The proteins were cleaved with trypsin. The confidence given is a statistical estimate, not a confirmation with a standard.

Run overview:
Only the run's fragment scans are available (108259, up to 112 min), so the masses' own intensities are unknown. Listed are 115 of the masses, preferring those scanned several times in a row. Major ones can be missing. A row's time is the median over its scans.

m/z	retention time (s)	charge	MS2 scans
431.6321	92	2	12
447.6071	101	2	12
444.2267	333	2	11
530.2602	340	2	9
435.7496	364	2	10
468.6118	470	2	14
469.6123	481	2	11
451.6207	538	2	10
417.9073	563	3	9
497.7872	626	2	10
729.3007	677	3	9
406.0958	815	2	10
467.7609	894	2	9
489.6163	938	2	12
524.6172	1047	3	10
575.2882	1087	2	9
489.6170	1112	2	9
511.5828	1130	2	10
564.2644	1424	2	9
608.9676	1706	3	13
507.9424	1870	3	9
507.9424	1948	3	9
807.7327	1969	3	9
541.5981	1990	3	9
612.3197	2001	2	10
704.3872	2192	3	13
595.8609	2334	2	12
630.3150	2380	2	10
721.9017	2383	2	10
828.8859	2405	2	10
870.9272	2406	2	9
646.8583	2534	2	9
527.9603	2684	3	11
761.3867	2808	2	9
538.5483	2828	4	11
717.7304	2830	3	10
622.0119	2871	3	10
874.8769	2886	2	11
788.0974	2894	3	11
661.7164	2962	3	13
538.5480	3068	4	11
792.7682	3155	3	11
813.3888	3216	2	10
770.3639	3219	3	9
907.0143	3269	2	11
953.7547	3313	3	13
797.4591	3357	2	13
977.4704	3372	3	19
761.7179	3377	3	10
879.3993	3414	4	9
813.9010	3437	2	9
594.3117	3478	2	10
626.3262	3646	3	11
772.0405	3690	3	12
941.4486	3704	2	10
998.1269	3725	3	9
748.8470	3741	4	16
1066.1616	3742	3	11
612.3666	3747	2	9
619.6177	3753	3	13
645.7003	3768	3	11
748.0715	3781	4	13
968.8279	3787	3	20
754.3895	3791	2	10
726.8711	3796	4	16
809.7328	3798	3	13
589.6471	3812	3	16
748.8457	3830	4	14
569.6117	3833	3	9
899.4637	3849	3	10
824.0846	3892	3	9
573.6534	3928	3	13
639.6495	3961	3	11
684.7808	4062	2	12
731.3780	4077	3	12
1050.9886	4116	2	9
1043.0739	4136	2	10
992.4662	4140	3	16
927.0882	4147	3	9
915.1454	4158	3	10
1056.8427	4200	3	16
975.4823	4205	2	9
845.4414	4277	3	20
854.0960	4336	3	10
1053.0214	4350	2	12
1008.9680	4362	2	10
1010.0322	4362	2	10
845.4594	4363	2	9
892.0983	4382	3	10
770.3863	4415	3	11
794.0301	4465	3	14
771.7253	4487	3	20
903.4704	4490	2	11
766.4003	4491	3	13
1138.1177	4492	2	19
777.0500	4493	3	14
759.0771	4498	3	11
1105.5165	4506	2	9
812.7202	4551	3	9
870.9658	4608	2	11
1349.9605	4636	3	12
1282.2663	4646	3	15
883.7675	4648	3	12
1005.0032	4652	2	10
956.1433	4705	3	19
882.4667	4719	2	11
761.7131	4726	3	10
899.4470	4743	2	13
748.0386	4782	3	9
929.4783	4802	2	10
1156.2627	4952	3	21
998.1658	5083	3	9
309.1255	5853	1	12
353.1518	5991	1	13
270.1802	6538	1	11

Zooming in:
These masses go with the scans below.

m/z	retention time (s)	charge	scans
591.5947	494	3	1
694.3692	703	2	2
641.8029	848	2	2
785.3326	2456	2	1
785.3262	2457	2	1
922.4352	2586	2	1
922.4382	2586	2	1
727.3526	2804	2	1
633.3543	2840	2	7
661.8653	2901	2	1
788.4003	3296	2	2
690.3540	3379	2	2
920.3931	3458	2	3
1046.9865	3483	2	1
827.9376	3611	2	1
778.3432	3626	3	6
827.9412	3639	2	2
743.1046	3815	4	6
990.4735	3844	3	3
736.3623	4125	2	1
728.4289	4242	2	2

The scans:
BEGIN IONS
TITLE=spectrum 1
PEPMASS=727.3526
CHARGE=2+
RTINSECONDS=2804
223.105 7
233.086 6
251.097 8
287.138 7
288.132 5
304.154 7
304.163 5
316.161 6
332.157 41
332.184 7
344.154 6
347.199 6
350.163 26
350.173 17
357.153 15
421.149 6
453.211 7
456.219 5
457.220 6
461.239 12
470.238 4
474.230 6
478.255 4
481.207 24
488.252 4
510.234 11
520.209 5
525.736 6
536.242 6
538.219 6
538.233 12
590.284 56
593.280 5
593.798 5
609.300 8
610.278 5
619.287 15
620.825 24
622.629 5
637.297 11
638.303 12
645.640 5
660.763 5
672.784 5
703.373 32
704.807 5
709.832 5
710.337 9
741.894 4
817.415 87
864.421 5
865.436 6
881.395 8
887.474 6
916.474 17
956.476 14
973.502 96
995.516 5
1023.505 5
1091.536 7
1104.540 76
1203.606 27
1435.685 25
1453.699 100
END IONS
Candidates:
  YSVMGVNIENTAR 99%
Peak labels: 223.105 = a2; 233.086 = b2-H2O; 251.097 = b2; 332.157 = b3-H2O; 347.199 = y3; 350.173 = b3; 453.211 = a4; 461.239 = y4; 478.255 = y9-H2O++; 481.207 = b4; 510.234 = a5; 520.209 = b5-H2O; 538.233 = b5; 590.284 = y5; 593.798 = y11-NH3++; 609.300 = a6; 619.287 = b6-H2O; 637.297 = b6; 703.373 = y6; 817.415 = y7; 864.421 = b8; 916.474 = y8; 956.476 = y9-NH3; 973.502 = y9; 1104.540 = y10; 1203.606 = y11; 1453.699 = prec

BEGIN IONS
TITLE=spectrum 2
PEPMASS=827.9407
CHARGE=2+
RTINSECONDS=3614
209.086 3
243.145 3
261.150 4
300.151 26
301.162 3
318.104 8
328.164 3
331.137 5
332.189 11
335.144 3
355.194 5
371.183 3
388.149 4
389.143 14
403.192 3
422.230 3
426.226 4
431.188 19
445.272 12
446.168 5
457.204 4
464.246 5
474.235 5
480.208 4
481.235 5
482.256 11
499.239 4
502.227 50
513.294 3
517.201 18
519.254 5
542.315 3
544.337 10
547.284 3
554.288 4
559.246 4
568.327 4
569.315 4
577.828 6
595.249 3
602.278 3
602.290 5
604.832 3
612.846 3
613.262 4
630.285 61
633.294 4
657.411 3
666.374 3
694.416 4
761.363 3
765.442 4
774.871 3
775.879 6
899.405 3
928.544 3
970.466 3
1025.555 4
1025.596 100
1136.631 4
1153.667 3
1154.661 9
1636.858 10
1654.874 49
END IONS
Candidates:
  ALDMAQPGDVIVLANK 99%
Peak labels: 243.145 = y2-H2O; 261.150 = y2; 300.151 = b3; 332.189 = y3; 431.188 = b4; 445.272 = y4; 446.168 = int. DMAQ; 474.235 = a5; 482.256 = int. PGDVI; 502.227 = b5; 513.294 = y10++; 544.337 = y5; 568.327 = y11-H2O++; 602.290 = a6; 612.846 = y12++; 613.262 = b6-NH3; 630.285 = b6; 657.411 = y6; 899.405 = b9; 928.544 = y9; 1025.596 = y10; 1136.631 = y11-NH3; 1153.667 = y11; 1654.874 = prec

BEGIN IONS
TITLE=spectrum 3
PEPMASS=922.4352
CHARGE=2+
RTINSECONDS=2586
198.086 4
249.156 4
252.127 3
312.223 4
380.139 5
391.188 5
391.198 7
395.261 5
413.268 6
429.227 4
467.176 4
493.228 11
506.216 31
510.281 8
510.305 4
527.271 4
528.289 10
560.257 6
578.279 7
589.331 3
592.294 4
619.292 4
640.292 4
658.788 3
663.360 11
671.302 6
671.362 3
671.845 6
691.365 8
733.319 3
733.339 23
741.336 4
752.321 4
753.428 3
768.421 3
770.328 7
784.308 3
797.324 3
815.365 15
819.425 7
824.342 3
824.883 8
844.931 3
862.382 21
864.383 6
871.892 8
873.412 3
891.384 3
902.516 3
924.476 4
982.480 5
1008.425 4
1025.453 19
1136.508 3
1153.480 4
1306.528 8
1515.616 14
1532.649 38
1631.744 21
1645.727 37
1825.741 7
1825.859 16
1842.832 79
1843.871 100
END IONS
Candidates:
  VVITDYQYENIDSER 99%
Peak labels: 312.223 = b3; 391.198 = y3; 395.261 = b4-H2O; 413.268 = b4; 493.228 = int. ITDY; 506.216 = y4; 658.788 = y10++; 691.365 = b6; 733.339 = y6; 819.425 = b7; 862.382 = y7; 864.383 = y14-NH3++; 982.480 = b8; 1008.425 = y8-NH3; 1025.453 = y8; 1136.508 = y9-NH3; 1515.616 = y12-NH3; 1532.649 = y12; 1645.727 = y13; 1843.871 = prec

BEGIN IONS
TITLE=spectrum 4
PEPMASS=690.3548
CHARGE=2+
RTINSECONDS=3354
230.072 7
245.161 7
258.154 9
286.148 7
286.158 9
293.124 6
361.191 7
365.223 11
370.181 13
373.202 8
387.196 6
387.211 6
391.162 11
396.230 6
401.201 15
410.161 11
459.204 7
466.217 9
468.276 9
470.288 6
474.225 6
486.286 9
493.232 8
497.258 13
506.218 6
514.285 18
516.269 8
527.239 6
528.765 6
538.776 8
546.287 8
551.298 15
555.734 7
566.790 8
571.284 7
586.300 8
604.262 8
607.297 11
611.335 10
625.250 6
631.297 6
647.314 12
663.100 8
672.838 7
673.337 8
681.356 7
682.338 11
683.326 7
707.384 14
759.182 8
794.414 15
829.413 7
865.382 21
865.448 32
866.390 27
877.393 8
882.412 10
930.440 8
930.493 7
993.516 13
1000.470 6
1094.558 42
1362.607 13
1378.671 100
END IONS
Candidates:
  WVTQASGVWFAK 99%
Peak labels: 286.158 = b2; 365.223 = y3; 387.196 = b3; 497.258 = y9++; 538.776 = y10-H2O++; 551.298 = y4; 586.300 = b5; 673.337 = b6; 681.356 = prec-H2O++; 707.384 = y6; 794.414 = y7; 829.413 = b8; 865.448 = y8; 993.516 = y9; 1094.558 = y10

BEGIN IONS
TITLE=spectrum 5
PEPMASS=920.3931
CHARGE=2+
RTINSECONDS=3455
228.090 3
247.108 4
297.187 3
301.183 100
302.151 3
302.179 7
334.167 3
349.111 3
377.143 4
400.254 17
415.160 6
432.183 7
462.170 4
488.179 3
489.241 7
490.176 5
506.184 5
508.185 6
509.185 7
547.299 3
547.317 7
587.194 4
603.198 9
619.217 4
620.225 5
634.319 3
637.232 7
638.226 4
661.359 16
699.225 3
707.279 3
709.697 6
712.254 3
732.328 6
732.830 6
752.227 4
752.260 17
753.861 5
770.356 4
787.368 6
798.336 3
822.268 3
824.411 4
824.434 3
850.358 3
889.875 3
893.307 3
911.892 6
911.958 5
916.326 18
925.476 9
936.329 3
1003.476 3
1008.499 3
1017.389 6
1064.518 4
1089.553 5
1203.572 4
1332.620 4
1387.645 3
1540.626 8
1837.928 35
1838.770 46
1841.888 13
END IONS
Candidates:
  GTSMMEDYTYNFVPGK 99%
Peak labels: 301.183 = y3; 377.143 = b4; 400.254 = y4; 490.176 = b5-H2O; 508.185 = b5; 509.185 = int. EDYT; 547.317 = y5; 619.217 = b6-H2O; 637.232 = b6; 661.359 = y6; 732.328 = y12++; 732.830 = y12++ isotope; 752.260 = b7; 824.434 = y7; 911.892 = prec-NH3++; 925.476 = y8; 1203.572 = y10; 1332.620 = y11

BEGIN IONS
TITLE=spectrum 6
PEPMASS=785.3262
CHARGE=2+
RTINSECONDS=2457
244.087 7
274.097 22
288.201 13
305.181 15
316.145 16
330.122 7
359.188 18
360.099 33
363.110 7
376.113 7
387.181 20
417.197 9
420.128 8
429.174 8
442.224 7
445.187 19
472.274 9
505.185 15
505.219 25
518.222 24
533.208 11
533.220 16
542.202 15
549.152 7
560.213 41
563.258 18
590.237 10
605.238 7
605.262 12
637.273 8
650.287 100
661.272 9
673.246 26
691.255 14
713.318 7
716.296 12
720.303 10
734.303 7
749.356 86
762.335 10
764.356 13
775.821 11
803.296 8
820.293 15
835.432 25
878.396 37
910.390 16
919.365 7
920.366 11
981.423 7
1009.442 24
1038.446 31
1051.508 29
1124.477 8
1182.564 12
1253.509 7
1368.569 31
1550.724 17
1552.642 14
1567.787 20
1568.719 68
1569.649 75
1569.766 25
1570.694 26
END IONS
Candidates:
  SLDEDMEVSC[+57.0215]DLR selected as M+1 99%
Peak labels: 288.201 = y2; 316.145 = b3; 360.099 = int. DED; 376.113 = int. EDM; 417.197 = a4; 445.187 = b4; 505.219 = y8++; 542.202 = b5-H2O; 560.213 = b5; 563.258 = y4; 650.287 = y5; 673.246 = b6-H2O; 691.255 = b6; 749.356 = y6; 775.821 = prec-H2O++; 820.293 = b7; 878.396 = y7; 919.365 = b8; 920.366 = b8 isotope; 1009.442 = y8; 1124.477 = y9; 1253.509 = y10

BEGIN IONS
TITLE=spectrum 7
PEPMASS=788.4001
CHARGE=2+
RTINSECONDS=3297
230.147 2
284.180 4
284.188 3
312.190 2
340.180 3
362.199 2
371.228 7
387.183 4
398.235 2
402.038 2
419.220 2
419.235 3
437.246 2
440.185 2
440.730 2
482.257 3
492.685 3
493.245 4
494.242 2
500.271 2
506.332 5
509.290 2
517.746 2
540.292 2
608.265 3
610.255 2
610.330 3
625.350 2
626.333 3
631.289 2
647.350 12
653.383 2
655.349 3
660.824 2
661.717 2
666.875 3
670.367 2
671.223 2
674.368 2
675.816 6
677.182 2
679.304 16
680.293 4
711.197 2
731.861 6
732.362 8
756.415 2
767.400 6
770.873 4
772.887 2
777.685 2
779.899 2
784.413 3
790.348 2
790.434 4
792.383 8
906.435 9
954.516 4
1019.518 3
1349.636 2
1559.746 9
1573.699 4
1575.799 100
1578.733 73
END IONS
Candidates:
  ILGSEGLNIADMTNK 99%
Peak labels: 362.199 = y3; 371.228 = b4; 482.257 = b5-H2O; 493.245 = y4; 500.271 = b5; 608.265 = y5; 670.367 = b7; 679.304 = y6; 731.861 = y14++; 732.362 = y14++ isotope; 767.400 = b8-NH3; 779.899 = prec-NH3++; 784.413 = b8; 792.383 = y7; 906.435 = y8; 1019.518 = y9; 1349.636 = y13; 1575.799 = prec

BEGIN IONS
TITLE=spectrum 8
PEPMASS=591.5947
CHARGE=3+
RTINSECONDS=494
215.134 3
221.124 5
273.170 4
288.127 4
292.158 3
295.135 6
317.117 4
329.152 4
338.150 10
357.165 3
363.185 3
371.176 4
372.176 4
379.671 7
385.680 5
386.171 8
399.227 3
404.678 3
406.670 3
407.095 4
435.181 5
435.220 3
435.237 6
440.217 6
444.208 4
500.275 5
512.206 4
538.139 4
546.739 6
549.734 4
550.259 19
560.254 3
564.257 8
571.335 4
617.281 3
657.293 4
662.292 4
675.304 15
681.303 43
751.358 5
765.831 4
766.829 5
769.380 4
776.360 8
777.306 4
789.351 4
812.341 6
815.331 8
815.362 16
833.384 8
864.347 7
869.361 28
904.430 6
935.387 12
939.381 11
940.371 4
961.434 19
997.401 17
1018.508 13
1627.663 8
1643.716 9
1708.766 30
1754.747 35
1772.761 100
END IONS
Candidates:
  ELREM[+15.9949]TGAGMMDC[+57.0215]KK 99%
Peak labels: 215.134 = a2; 329.152 = b5-H2O++; 379.671 = b6-H2O++; 399.227 = b3; 406.670 = y6++; 435.181 = y7++; 435.237 = y3; 444.208 = b8-NH3++; 538.139 = int. MMDC[+57.0215]; 546.739 = b10++; 549.734 = y10++; 550.259 = y4; 657.293 = b5-H2O; 675.304 = b5; 681.303 = y5; 765.831 = y13++; 769.380 = b7-CH4SO; 776.360 = b6; 812.341 = y6; 815.362 = b7-H2O; 833.384 = b7; 869.361 = y7; 904.430 = b8; 961.434 = b9; 997.401 = y9; 1643.716 = y14; 1772.761 = prec

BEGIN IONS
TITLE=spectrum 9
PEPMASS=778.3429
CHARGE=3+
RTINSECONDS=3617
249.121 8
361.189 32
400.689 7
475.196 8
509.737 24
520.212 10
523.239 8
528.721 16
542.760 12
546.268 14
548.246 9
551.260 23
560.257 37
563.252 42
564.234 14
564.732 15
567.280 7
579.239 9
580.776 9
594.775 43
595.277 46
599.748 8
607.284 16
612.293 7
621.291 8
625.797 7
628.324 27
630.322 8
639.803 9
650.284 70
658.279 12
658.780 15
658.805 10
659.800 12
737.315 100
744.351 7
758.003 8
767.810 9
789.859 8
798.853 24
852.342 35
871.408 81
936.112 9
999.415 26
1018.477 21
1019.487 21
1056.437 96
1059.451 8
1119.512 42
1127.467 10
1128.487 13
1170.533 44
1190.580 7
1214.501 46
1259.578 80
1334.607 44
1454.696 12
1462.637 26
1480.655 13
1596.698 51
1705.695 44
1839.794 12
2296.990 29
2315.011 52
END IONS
Candidates:
  KDDLGVDGAFTSAGFDSSSDWR 99%
Peak labels: 249.121 = int. FT; 361.189 = y2; 400.689 = b8++; 509.737 = b10++; 520.212 = y9-NH3++; 528.721 = y9++; 551.260 = b11-H2O++; 560.257 = b11++; 563.252 = y4; 564.234 = y10++; 564.732 = y10++ isotope; 594.775 = b12-H2O++; 595.277 = b12-NH3++; 628.324 = b6; 650.284 = y5; 658.279 = y12++; 658.780 = y12++ isotope; 658.805 = b14-H2O++; 737.315 = y6; 789.859 = b16-H2O++; 798.853 = b16++; 852.342 = y7; 871.408 = b9; 999.415 = y8; 1018.477 = b10; 1019.487 = b10 isotope; 1056.437 = y9; 1119.512 = b11; 1127.467 = y10; 1214.501 = y11; 1259.578 = b13-H2O; 1334.607 = b14; 1596.698 = b16; 1705.695 = y16; 1839.794 = b19-H2O

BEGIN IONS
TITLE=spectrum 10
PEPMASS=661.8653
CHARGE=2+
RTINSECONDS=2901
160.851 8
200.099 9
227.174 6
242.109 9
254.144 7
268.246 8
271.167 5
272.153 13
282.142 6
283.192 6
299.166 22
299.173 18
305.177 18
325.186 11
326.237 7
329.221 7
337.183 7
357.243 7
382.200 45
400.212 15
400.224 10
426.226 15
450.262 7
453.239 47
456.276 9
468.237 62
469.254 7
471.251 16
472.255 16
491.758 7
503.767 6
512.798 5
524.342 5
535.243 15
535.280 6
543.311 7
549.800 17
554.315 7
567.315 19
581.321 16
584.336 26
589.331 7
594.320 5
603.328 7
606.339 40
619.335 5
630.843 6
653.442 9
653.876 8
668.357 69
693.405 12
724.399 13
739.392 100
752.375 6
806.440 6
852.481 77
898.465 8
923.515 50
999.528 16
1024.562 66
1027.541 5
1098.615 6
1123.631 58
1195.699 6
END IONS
Candidates:
  [+57.0215]-AAVTALASLYGTK 75%
Peak labels: 200.099 = b2; 299.173 = b3; 305.177 = y3; 382.200 = b4-H2O; 400.224 = b4; 453.239 = b5-H2O; 468.237 = y4; 471.251 = b5; 581.321 = y5; 584.336 = b6; 589.331 = y12-NH3++; 668.357 = y6; 724.399 = b8-H2O; 739.392 = y7; 852.481 = y8; 923.515 = y9; 1024.562 = y10; 1123.631 = y11

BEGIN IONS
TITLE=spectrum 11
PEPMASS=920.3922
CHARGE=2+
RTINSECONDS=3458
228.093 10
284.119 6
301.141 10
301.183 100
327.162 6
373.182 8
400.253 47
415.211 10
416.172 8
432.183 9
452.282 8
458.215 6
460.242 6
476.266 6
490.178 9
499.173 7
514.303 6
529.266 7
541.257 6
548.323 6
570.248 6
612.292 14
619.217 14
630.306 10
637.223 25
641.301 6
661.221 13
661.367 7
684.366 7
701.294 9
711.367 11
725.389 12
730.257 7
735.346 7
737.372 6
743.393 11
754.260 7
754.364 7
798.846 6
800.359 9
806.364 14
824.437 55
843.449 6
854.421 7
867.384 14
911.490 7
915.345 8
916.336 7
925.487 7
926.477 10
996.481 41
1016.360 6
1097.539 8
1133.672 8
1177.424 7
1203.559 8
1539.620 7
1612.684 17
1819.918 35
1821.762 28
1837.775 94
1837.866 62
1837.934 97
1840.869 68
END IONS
The same precursor as scan 5 and at about the same time. The peaks in common include that scan's b6, y3, y4, y6, y7, y8 and y10.
Candidates:
  GTSMMEDYTYNFVPGK 90%
Peak labels: 228.093 = b3-H2O; 301.183 = y3; 400.253 = y4; 490.178 = b5-H2O; 619.217 = b6-H2O; 637.223 = b6; 661.367 = y6; 824.437 = y7; 925.487 = y8; 1016.360 = b9; 1203.559 = y10; 1539.620 = b13

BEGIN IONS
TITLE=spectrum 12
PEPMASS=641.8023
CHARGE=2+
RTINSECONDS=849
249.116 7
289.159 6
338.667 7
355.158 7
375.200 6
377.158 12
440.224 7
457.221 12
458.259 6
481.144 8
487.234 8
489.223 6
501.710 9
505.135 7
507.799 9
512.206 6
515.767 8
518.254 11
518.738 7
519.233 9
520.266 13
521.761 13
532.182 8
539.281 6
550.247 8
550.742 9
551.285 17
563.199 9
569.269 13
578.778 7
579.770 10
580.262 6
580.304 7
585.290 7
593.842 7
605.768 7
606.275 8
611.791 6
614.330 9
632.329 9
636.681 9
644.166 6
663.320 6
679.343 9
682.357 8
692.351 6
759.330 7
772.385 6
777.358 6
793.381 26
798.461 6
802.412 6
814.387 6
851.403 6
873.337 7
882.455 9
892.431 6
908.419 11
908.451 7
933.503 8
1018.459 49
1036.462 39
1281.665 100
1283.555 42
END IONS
Candidates:
  FVQDNQSMSVK 99%
Peak labels: 375.200 = b3; 518.738 = y9++; 551.285 = y5; 679.343 = y6; 793.381 = y7; 908.419 = y8; 1018.459 = y9-H2O; 1036.462 = y9

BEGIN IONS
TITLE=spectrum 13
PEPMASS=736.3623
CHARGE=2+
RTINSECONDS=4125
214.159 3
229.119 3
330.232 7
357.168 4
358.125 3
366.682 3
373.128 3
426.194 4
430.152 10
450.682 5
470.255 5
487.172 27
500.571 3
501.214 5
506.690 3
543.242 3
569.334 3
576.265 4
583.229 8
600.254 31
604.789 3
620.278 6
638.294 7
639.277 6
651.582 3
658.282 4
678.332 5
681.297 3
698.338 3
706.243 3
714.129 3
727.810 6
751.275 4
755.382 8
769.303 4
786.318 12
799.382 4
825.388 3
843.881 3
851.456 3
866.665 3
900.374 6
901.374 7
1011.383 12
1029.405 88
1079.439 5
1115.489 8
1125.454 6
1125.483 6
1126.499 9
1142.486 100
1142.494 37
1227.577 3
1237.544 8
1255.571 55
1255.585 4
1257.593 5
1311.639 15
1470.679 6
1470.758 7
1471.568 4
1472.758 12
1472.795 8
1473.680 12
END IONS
Candidates:
  NQDEIGENELLVV 99%
Peak labels: 330.232 = y3; 430.152 = int. GENE; 470.255 = int. NELL; 487.172 = b4; 583.229 = b5-NH3; 600.254 = b5; 639.277 = b6-H2O; 769.303 = b7-NH3; 786.318 = b7; 900.374 = b8; 1011.383 = b9-H2O; 1029.405 = b9; 1125.483 = b10-NH3; 1142.494 = b10; 1227.577 = a11; 1237.544 = b11-H2O; 1255.585 = b11

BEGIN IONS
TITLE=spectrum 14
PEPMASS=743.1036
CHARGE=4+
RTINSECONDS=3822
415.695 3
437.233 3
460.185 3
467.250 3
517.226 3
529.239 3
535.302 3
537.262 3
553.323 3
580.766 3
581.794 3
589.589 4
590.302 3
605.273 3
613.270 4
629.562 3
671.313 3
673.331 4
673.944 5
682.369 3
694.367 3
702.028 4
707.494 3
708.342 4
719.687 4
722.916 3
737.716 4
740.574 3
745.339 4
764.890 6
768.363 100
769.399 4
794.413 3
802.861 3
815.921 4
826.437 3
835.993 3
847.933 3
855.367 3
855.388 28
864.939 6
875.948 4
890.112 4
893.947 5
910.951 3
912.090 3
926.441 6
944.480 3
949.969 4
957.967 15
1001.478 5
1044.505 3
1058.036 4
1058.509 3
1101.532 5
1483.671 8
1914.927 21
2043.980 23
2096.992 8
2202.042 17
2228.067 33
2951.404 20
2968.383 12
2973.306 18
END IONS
Candidates:
  EAWDKLTDAQKELVTGEEASPEYFGR 90%
Peak labels: 613.270 = b5-NH3; 671.313 = y5; 708.342 = b12++; 764.890 = b13++; 768.363 = y6; 855.388 = y7; 864.939 = b15++; 926.441 = y8; 957.967 = b17++; 1058.036 = b19++; 1101.532 = b20++; 1914.927 = b17; 2043.980 = b18; 2096.992 = b19-H2O; 2202.042 = b20

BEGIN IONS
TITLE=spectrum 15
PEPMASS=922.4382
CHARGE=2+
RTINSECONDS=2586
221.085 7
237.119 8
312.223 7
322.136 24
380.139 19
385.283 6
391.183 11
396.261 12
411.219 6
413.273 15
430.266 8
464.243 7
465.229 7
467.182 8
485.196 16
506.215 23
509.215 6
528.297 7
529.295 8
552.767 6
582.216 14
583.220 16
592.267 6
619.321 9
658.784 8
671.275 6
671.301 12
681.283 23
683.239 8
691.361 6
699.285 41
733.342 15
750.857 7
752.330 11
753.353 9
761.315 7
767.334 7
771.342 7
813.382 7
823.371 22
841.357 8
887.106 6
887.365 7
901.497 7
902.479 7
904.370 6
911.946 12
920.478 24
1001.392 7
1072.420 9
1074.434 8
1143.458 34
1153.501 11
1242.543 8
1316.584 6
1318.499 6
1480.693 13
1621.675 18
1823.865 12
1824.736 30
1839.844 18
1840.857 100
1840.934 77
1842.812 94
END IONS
The same precursor as scan 3 and at about the same time. Recurring here: that scan's b3, b4, b6, y4, y6 and y10++.
Candidates:
  VVITDYQYENIDSER 90%
Peak labels: 312.223 = b3; 413.273 = b4; 506.215 = y4; 528.297 = b5; 658.784 = y10++; 691.361 = b6; 733.342 = y6; 823.371 = y13++; 1153.501 = y9

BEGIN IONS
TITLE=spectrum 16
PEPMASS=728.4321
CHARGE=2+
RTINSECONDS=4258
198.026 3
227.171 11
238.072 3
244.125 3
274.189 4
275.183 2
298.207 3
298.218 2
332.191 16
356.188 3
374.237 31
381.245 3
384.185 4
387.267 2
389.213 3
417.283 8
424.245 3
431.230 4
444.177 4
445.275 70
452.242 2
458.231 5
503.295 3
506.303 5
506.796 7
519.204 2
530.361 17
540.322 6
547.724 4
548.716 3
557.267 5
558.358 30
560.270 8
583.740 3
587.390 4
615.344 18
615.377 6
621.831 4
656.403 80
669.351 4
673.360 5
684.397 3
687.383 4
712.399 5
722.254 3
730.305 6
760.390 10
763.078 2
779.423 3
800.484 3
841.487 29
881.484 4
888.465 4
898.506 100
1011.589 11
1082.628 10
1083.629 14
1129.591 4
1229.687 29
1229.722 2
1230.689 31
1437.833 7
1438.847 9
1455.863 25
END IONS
Candidates:
  LIFAIGNAPTALVR 98%
Peak labels: 227.171 = b2; 274.189 = y2; 332.191 = int. IFA; 356.188 = int. AIGN; 374.237 = b3; 384.185 = int. NAPT; 387.267 = y3; 389.213 = int. FAIG; 417.283 = a4; 445.275 = b4; 506.303 = y10++; 530.361 = a5; 558.358 = b5; 615.344 = y12++; 615.377 = b6; 656.403 = y6; 712.399 = b7-NH3; 841.487 = y8; 881.484 = y9-NH3; 898.506 = y9; 1011.589 = y10; 1082.628 = y11; 1229.687 = y12; 1230.689 = y12 isotope; 1455.863 = prec

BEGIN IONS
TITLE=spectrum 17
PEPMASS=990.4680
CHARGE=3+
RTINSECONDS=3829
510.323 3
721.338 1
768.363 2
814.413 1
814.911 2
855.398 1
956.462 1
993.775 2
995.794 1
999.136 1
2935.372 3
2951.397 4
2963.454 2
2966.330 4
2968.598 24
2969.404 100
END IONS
Candidates:
  EAWDKLTDAQKELVTGEEASPEYFGR 60%
Peak labels: 721.338 = y13++; 768.363 = y6; 814.413 = b14++; 814.911 = b14++ isotope; 855.398 = y7; 2969.404 = prec

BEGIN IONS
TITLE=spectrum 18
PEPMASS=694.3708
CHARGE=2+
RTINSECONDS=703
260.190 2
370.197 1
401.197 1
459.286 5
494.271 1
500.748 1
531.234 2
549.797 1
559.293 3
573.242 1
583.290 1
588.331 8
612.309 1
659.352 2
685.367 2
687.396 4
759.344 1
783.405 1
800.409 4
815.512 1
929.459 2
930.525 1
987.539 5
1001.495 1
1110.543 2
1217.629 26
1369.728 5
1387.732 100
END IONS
Candidates:
  AVTEGDKVEAQIK 99%
Peak labels: 260.190 = y2; 401.197 = b4; 459.286 = y4; 494.271 = y9++; 500.748 = b10++; 549.797 = y10-H2O++; 573.242 = b6; 588.331 = y5; 612.309 = b12-H2O++; 685.367 = prec-H2O++; 687.396 = y6; 800.409 = b8; 815.512 = y7; 929.459 = b9; 930.525 = y8; 987.539 = y9; 1110.543 = b11-H2O; 1217.629 = y11; 1387.732 = prec

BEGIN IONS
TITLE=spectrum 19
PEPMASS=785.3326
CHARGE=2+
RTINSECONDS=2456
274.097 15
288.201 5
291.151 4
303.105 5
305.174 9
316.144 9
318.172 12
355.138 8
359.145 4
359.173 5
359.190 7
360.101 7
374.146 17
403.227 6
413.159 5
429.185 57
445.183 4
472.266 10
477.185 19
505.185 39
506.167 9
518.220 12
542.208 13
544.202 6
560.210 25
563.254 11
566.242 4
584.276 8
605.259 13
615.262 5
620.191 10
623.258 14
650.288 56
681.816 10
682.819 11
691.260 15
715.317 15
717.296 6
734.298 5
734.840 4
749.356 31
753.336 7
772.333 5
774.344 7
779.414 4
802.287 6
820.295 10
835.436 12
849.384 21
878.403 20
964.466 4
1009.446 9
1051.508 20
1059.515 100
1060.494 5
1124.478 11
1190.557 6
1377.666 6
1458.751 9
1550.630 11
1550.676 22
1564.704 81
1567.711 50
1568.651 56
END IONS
Candidates:
  SLDEDMEVSC[+57.0215]DLR selected as M+1 99%
Peak labels: 288.201 = y2; 316.144 = b3; 360.101 = int. DED; 403.227 = y3; 445.183 = b4; 542.208 = b5-H2O; 560.210 = b5; 563.254 = y4; 650.288 = y5; 691.260 = b6; 749.356 = y6; 802.287 = b7-H2O; 820.295 = b7; 878.403 = y7; 1009.446 = y8; 1124.478 = y9; 1568.651 = prec

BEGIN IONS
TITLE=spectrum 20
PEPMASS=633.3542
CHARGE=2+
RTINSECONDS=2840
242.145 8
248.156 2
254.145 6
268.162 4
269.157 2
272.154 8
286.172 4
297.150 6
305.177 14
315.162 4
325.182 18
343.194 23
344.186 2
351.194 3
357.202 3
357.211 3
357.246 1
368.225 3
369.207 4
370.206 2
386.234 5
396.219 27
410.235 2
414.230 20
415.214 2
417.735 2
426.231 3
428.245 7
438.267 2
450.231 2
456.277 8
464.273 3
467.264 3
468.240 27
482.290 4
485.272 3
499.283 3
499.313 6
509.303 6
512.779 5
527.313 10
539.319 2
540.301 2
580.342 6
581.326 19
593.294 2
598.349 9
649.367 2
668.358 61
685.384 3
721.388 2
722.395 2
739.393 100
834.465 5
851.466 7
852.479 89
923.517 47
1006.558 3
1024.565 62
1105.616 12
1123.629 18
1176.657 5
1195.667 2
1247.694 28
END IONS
Candidates:
  AAVTALASLYGTK 99%
Peak labels: 242.145 = b3; 248.156 = y2; 268.162 = int. TAL-H2O; 286.172 = int. TAL; 305.177 = y3; 325.182 = b4-H2O; 343.194 = b4; 357.211 = int. TALA; 370.206 = y7++; 386.234 = a5; 396.219 = b5-H2O; 414.230 = b5; 417.735 = y8-H2O++; 450.231 = y4-H2O; 468.240 = y4; 509.303 = b6-H2O; 512.779 = y10++; 527.313 = b6; 580.342 = b7-H2O; 581.326 = y5; 598.349 = b7; 668.358 = y6; 685.384 = b8; 721.388 = y7-H2O; 739.393 = y7; 834.465 = y8-H2O; 852.479 = y8; 923.517 = y9; 1006.558 = y10-H2O; 1024.565 = y10; 1105.616 = y11-H2O; 1123.629 = y11; 1176.657 = y12-H2O

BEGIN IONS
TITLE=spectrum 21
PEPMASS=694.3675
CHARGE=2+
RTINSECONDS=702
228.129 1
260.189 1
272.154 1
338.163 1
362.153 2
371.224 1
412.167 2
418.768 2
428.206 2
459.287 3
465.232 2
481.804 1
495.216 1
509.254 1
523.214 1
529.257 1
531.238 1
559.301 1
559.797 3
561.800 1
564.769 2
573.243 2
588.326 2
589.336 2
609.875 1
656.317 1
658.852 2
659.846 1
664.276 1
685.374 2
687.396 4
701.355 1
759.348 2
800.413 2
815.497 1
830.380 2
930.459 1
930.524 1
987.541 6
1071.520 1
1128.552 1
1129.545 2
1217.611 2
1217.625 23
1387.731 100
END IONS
The same precursor as scan 18 and at about the same time. Shared peaks include that scan's b8, y4, y5, y6, y7, y8, y9 and y11.
Candidates:
  AVTEGDKVEAQIK 99%
Peak labels: 272.154 = b3; 371.224 = y3-NH3; 459.287 = y4; 465.232 = b9++; 564.769 = b11++; 573.243 = b6; 588.326 = y5; 658.852 = y12++; 685.374 = prec-H2O++; 687.396 = y6; 701.355 = b7; 800.413 = b8; 815.497 = y7; 930.524 = y8; 987.541 = y9; 1128.552 = b11; 1129.545 = b11 isotope; 1217.625 = y11; 1387.731 = prec

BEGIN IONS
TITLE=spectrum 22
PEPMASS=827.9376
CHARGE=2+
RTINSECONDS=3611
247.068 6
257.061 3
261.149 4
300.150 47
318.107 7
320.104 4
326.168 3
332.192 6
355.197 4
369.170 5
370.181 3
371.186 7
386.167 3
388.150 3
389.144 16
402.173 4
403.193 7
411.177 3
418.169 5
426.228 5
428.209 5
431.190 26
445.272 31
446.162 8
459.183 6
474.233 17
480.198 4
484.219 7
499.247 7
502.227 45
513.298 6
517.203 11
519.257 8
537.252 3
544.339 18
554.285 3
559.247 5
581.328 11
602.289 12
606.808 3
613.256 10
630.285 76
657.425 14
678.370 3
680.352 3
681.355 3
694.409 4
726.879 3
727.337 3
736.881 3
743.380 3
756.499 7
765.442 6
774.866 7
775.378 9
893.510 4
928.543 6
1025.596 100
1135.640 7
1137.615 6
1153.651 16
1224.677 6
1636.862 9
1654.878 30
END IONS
The same precursor as scan 2 and at about the same time. Shared peaks include that scan's y3, y4, y5, y6, y9, y10, y10++ and y11.
Candidates:
  ALDMAQPGDVIVLANK 99%
Peak labels: 261.149 = y2; 300.150 = b3; 318.107 = int. DMA; 332.192 = y3; 431.190 = b4; 445.272 = y4; 446.162 = int. DMAQ; 474.233 = a5; 484.219 = b5-H2O; 502.227 = b5; 513.298 = y10++; 544.339 = y5; 581.328 = int. PGDVIV; 602.289 = a6; 613.256 = b6-NH3; 630.285 = b6; 657.425 = y6; 678.370 = y13++; 726.879 = y14-H2O++; 727.337 = b7; 756.499 = y7; 928.543 = y9; 1025.596 = y10; 1135.640 = y11-H2O; 1153.651 = y11; 1224.677 = y12; 1654.878 = prec

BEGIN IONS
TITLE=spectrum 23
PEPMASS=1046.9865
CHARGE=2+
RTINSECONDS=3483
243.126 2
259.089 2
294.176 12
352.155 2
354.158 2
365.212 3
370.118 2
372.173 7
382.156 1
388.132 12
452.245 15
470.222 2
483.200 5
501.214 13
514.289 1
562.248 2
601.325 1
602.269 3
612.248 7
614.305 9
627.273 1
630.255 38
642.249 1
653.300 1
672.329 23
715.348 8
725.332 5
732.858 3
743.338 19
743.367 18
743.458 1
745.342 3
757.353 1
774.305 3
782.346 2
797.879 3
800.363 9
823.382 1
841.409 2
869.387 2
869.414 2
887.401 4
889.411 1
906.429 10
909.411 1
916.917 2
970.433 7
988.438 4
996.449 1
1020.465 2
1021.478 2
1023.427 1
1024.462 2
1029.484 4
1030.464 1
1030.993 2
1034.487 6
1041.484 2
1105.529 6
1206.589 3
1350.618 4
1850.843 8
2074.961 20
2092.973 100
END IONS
Candidates:
  EIEEELGSTAQYAGYSAFK 99%
Peak labels: 259.089 = int. EE; 294.176 = y2; 354.158 = b3-H2O; 365.212 = y3; 372.173 = b3; 388.132 = int. EEE; 452.245 = y4; 483.200 = b4-H2O; 501.214 = b4; 612.248 = b5-H2O; 630.255 = b5; 672.329 = y6; 715.348 = a6; 725.332 = b6-H2O; 743.338 = b6; 743.367 = y7; 782.346 = b7-H2O; 800.363 = b7; 869.387 = b8-H2O; 887.401 = b8; 889.411 = y8-NH3; 906.429 = y8; 916.917 = y17-H2O++; 970.433 = b9-H2O; 988.438 = b9; 1034.487 = y9; 1041.484 = b10-H2O; 1105.529 = y10; 1206.589 = y11; 1350.618 = b12; 1850.843 = y17

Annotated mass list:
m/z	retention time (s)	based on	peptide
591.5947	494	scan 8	ELREM[+15.9949]TGAGMMDC[+57.0215]KK
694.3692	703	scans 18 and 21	AVTEGDKVEAQIK
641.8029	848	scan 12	FVQDNQSMSVK
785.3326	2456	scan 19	SLDEDMEVSC[+57.0215]DLR selected as M+1
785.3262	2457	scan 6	SLDEDMEVSC[+57.0215]DLR selected as M+1
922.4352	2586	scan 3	VVITDYQYENIDSER
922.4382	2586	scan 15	VVITDYQYENIDSER
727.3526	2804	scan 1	YSVMGVNIENTAR
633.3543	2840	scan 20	AAVTALASLYGTK
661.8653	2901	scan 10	[+57.0215]-AAVTALASLYGTK (uncertain)
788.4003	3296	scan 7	ILGSEGLNIADMTNK
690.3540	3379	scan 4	WVTQASGVWFAK
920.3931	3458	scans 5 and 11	GTSMMEDYTYNFVPGK
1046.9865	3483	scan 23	EIEEELGSTAQYAGYSAFK
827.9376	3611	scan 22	ALDMAQPGDVIVLANK
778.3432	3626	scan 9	KDDLGVDGAFTSAGFDSSSDWR
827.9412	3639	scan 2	ALDMAQPGDVIVLANK
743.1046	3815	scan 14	EAWDKLTDAQKELVTGEEASPEYFGR
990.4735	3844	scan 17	EAWDKLTDAQKELVTGEEASPEYFGR (uncertain)
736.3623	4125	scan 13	NQDEIGENELLVV
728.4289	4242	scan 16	LIFAIGNAPTALVR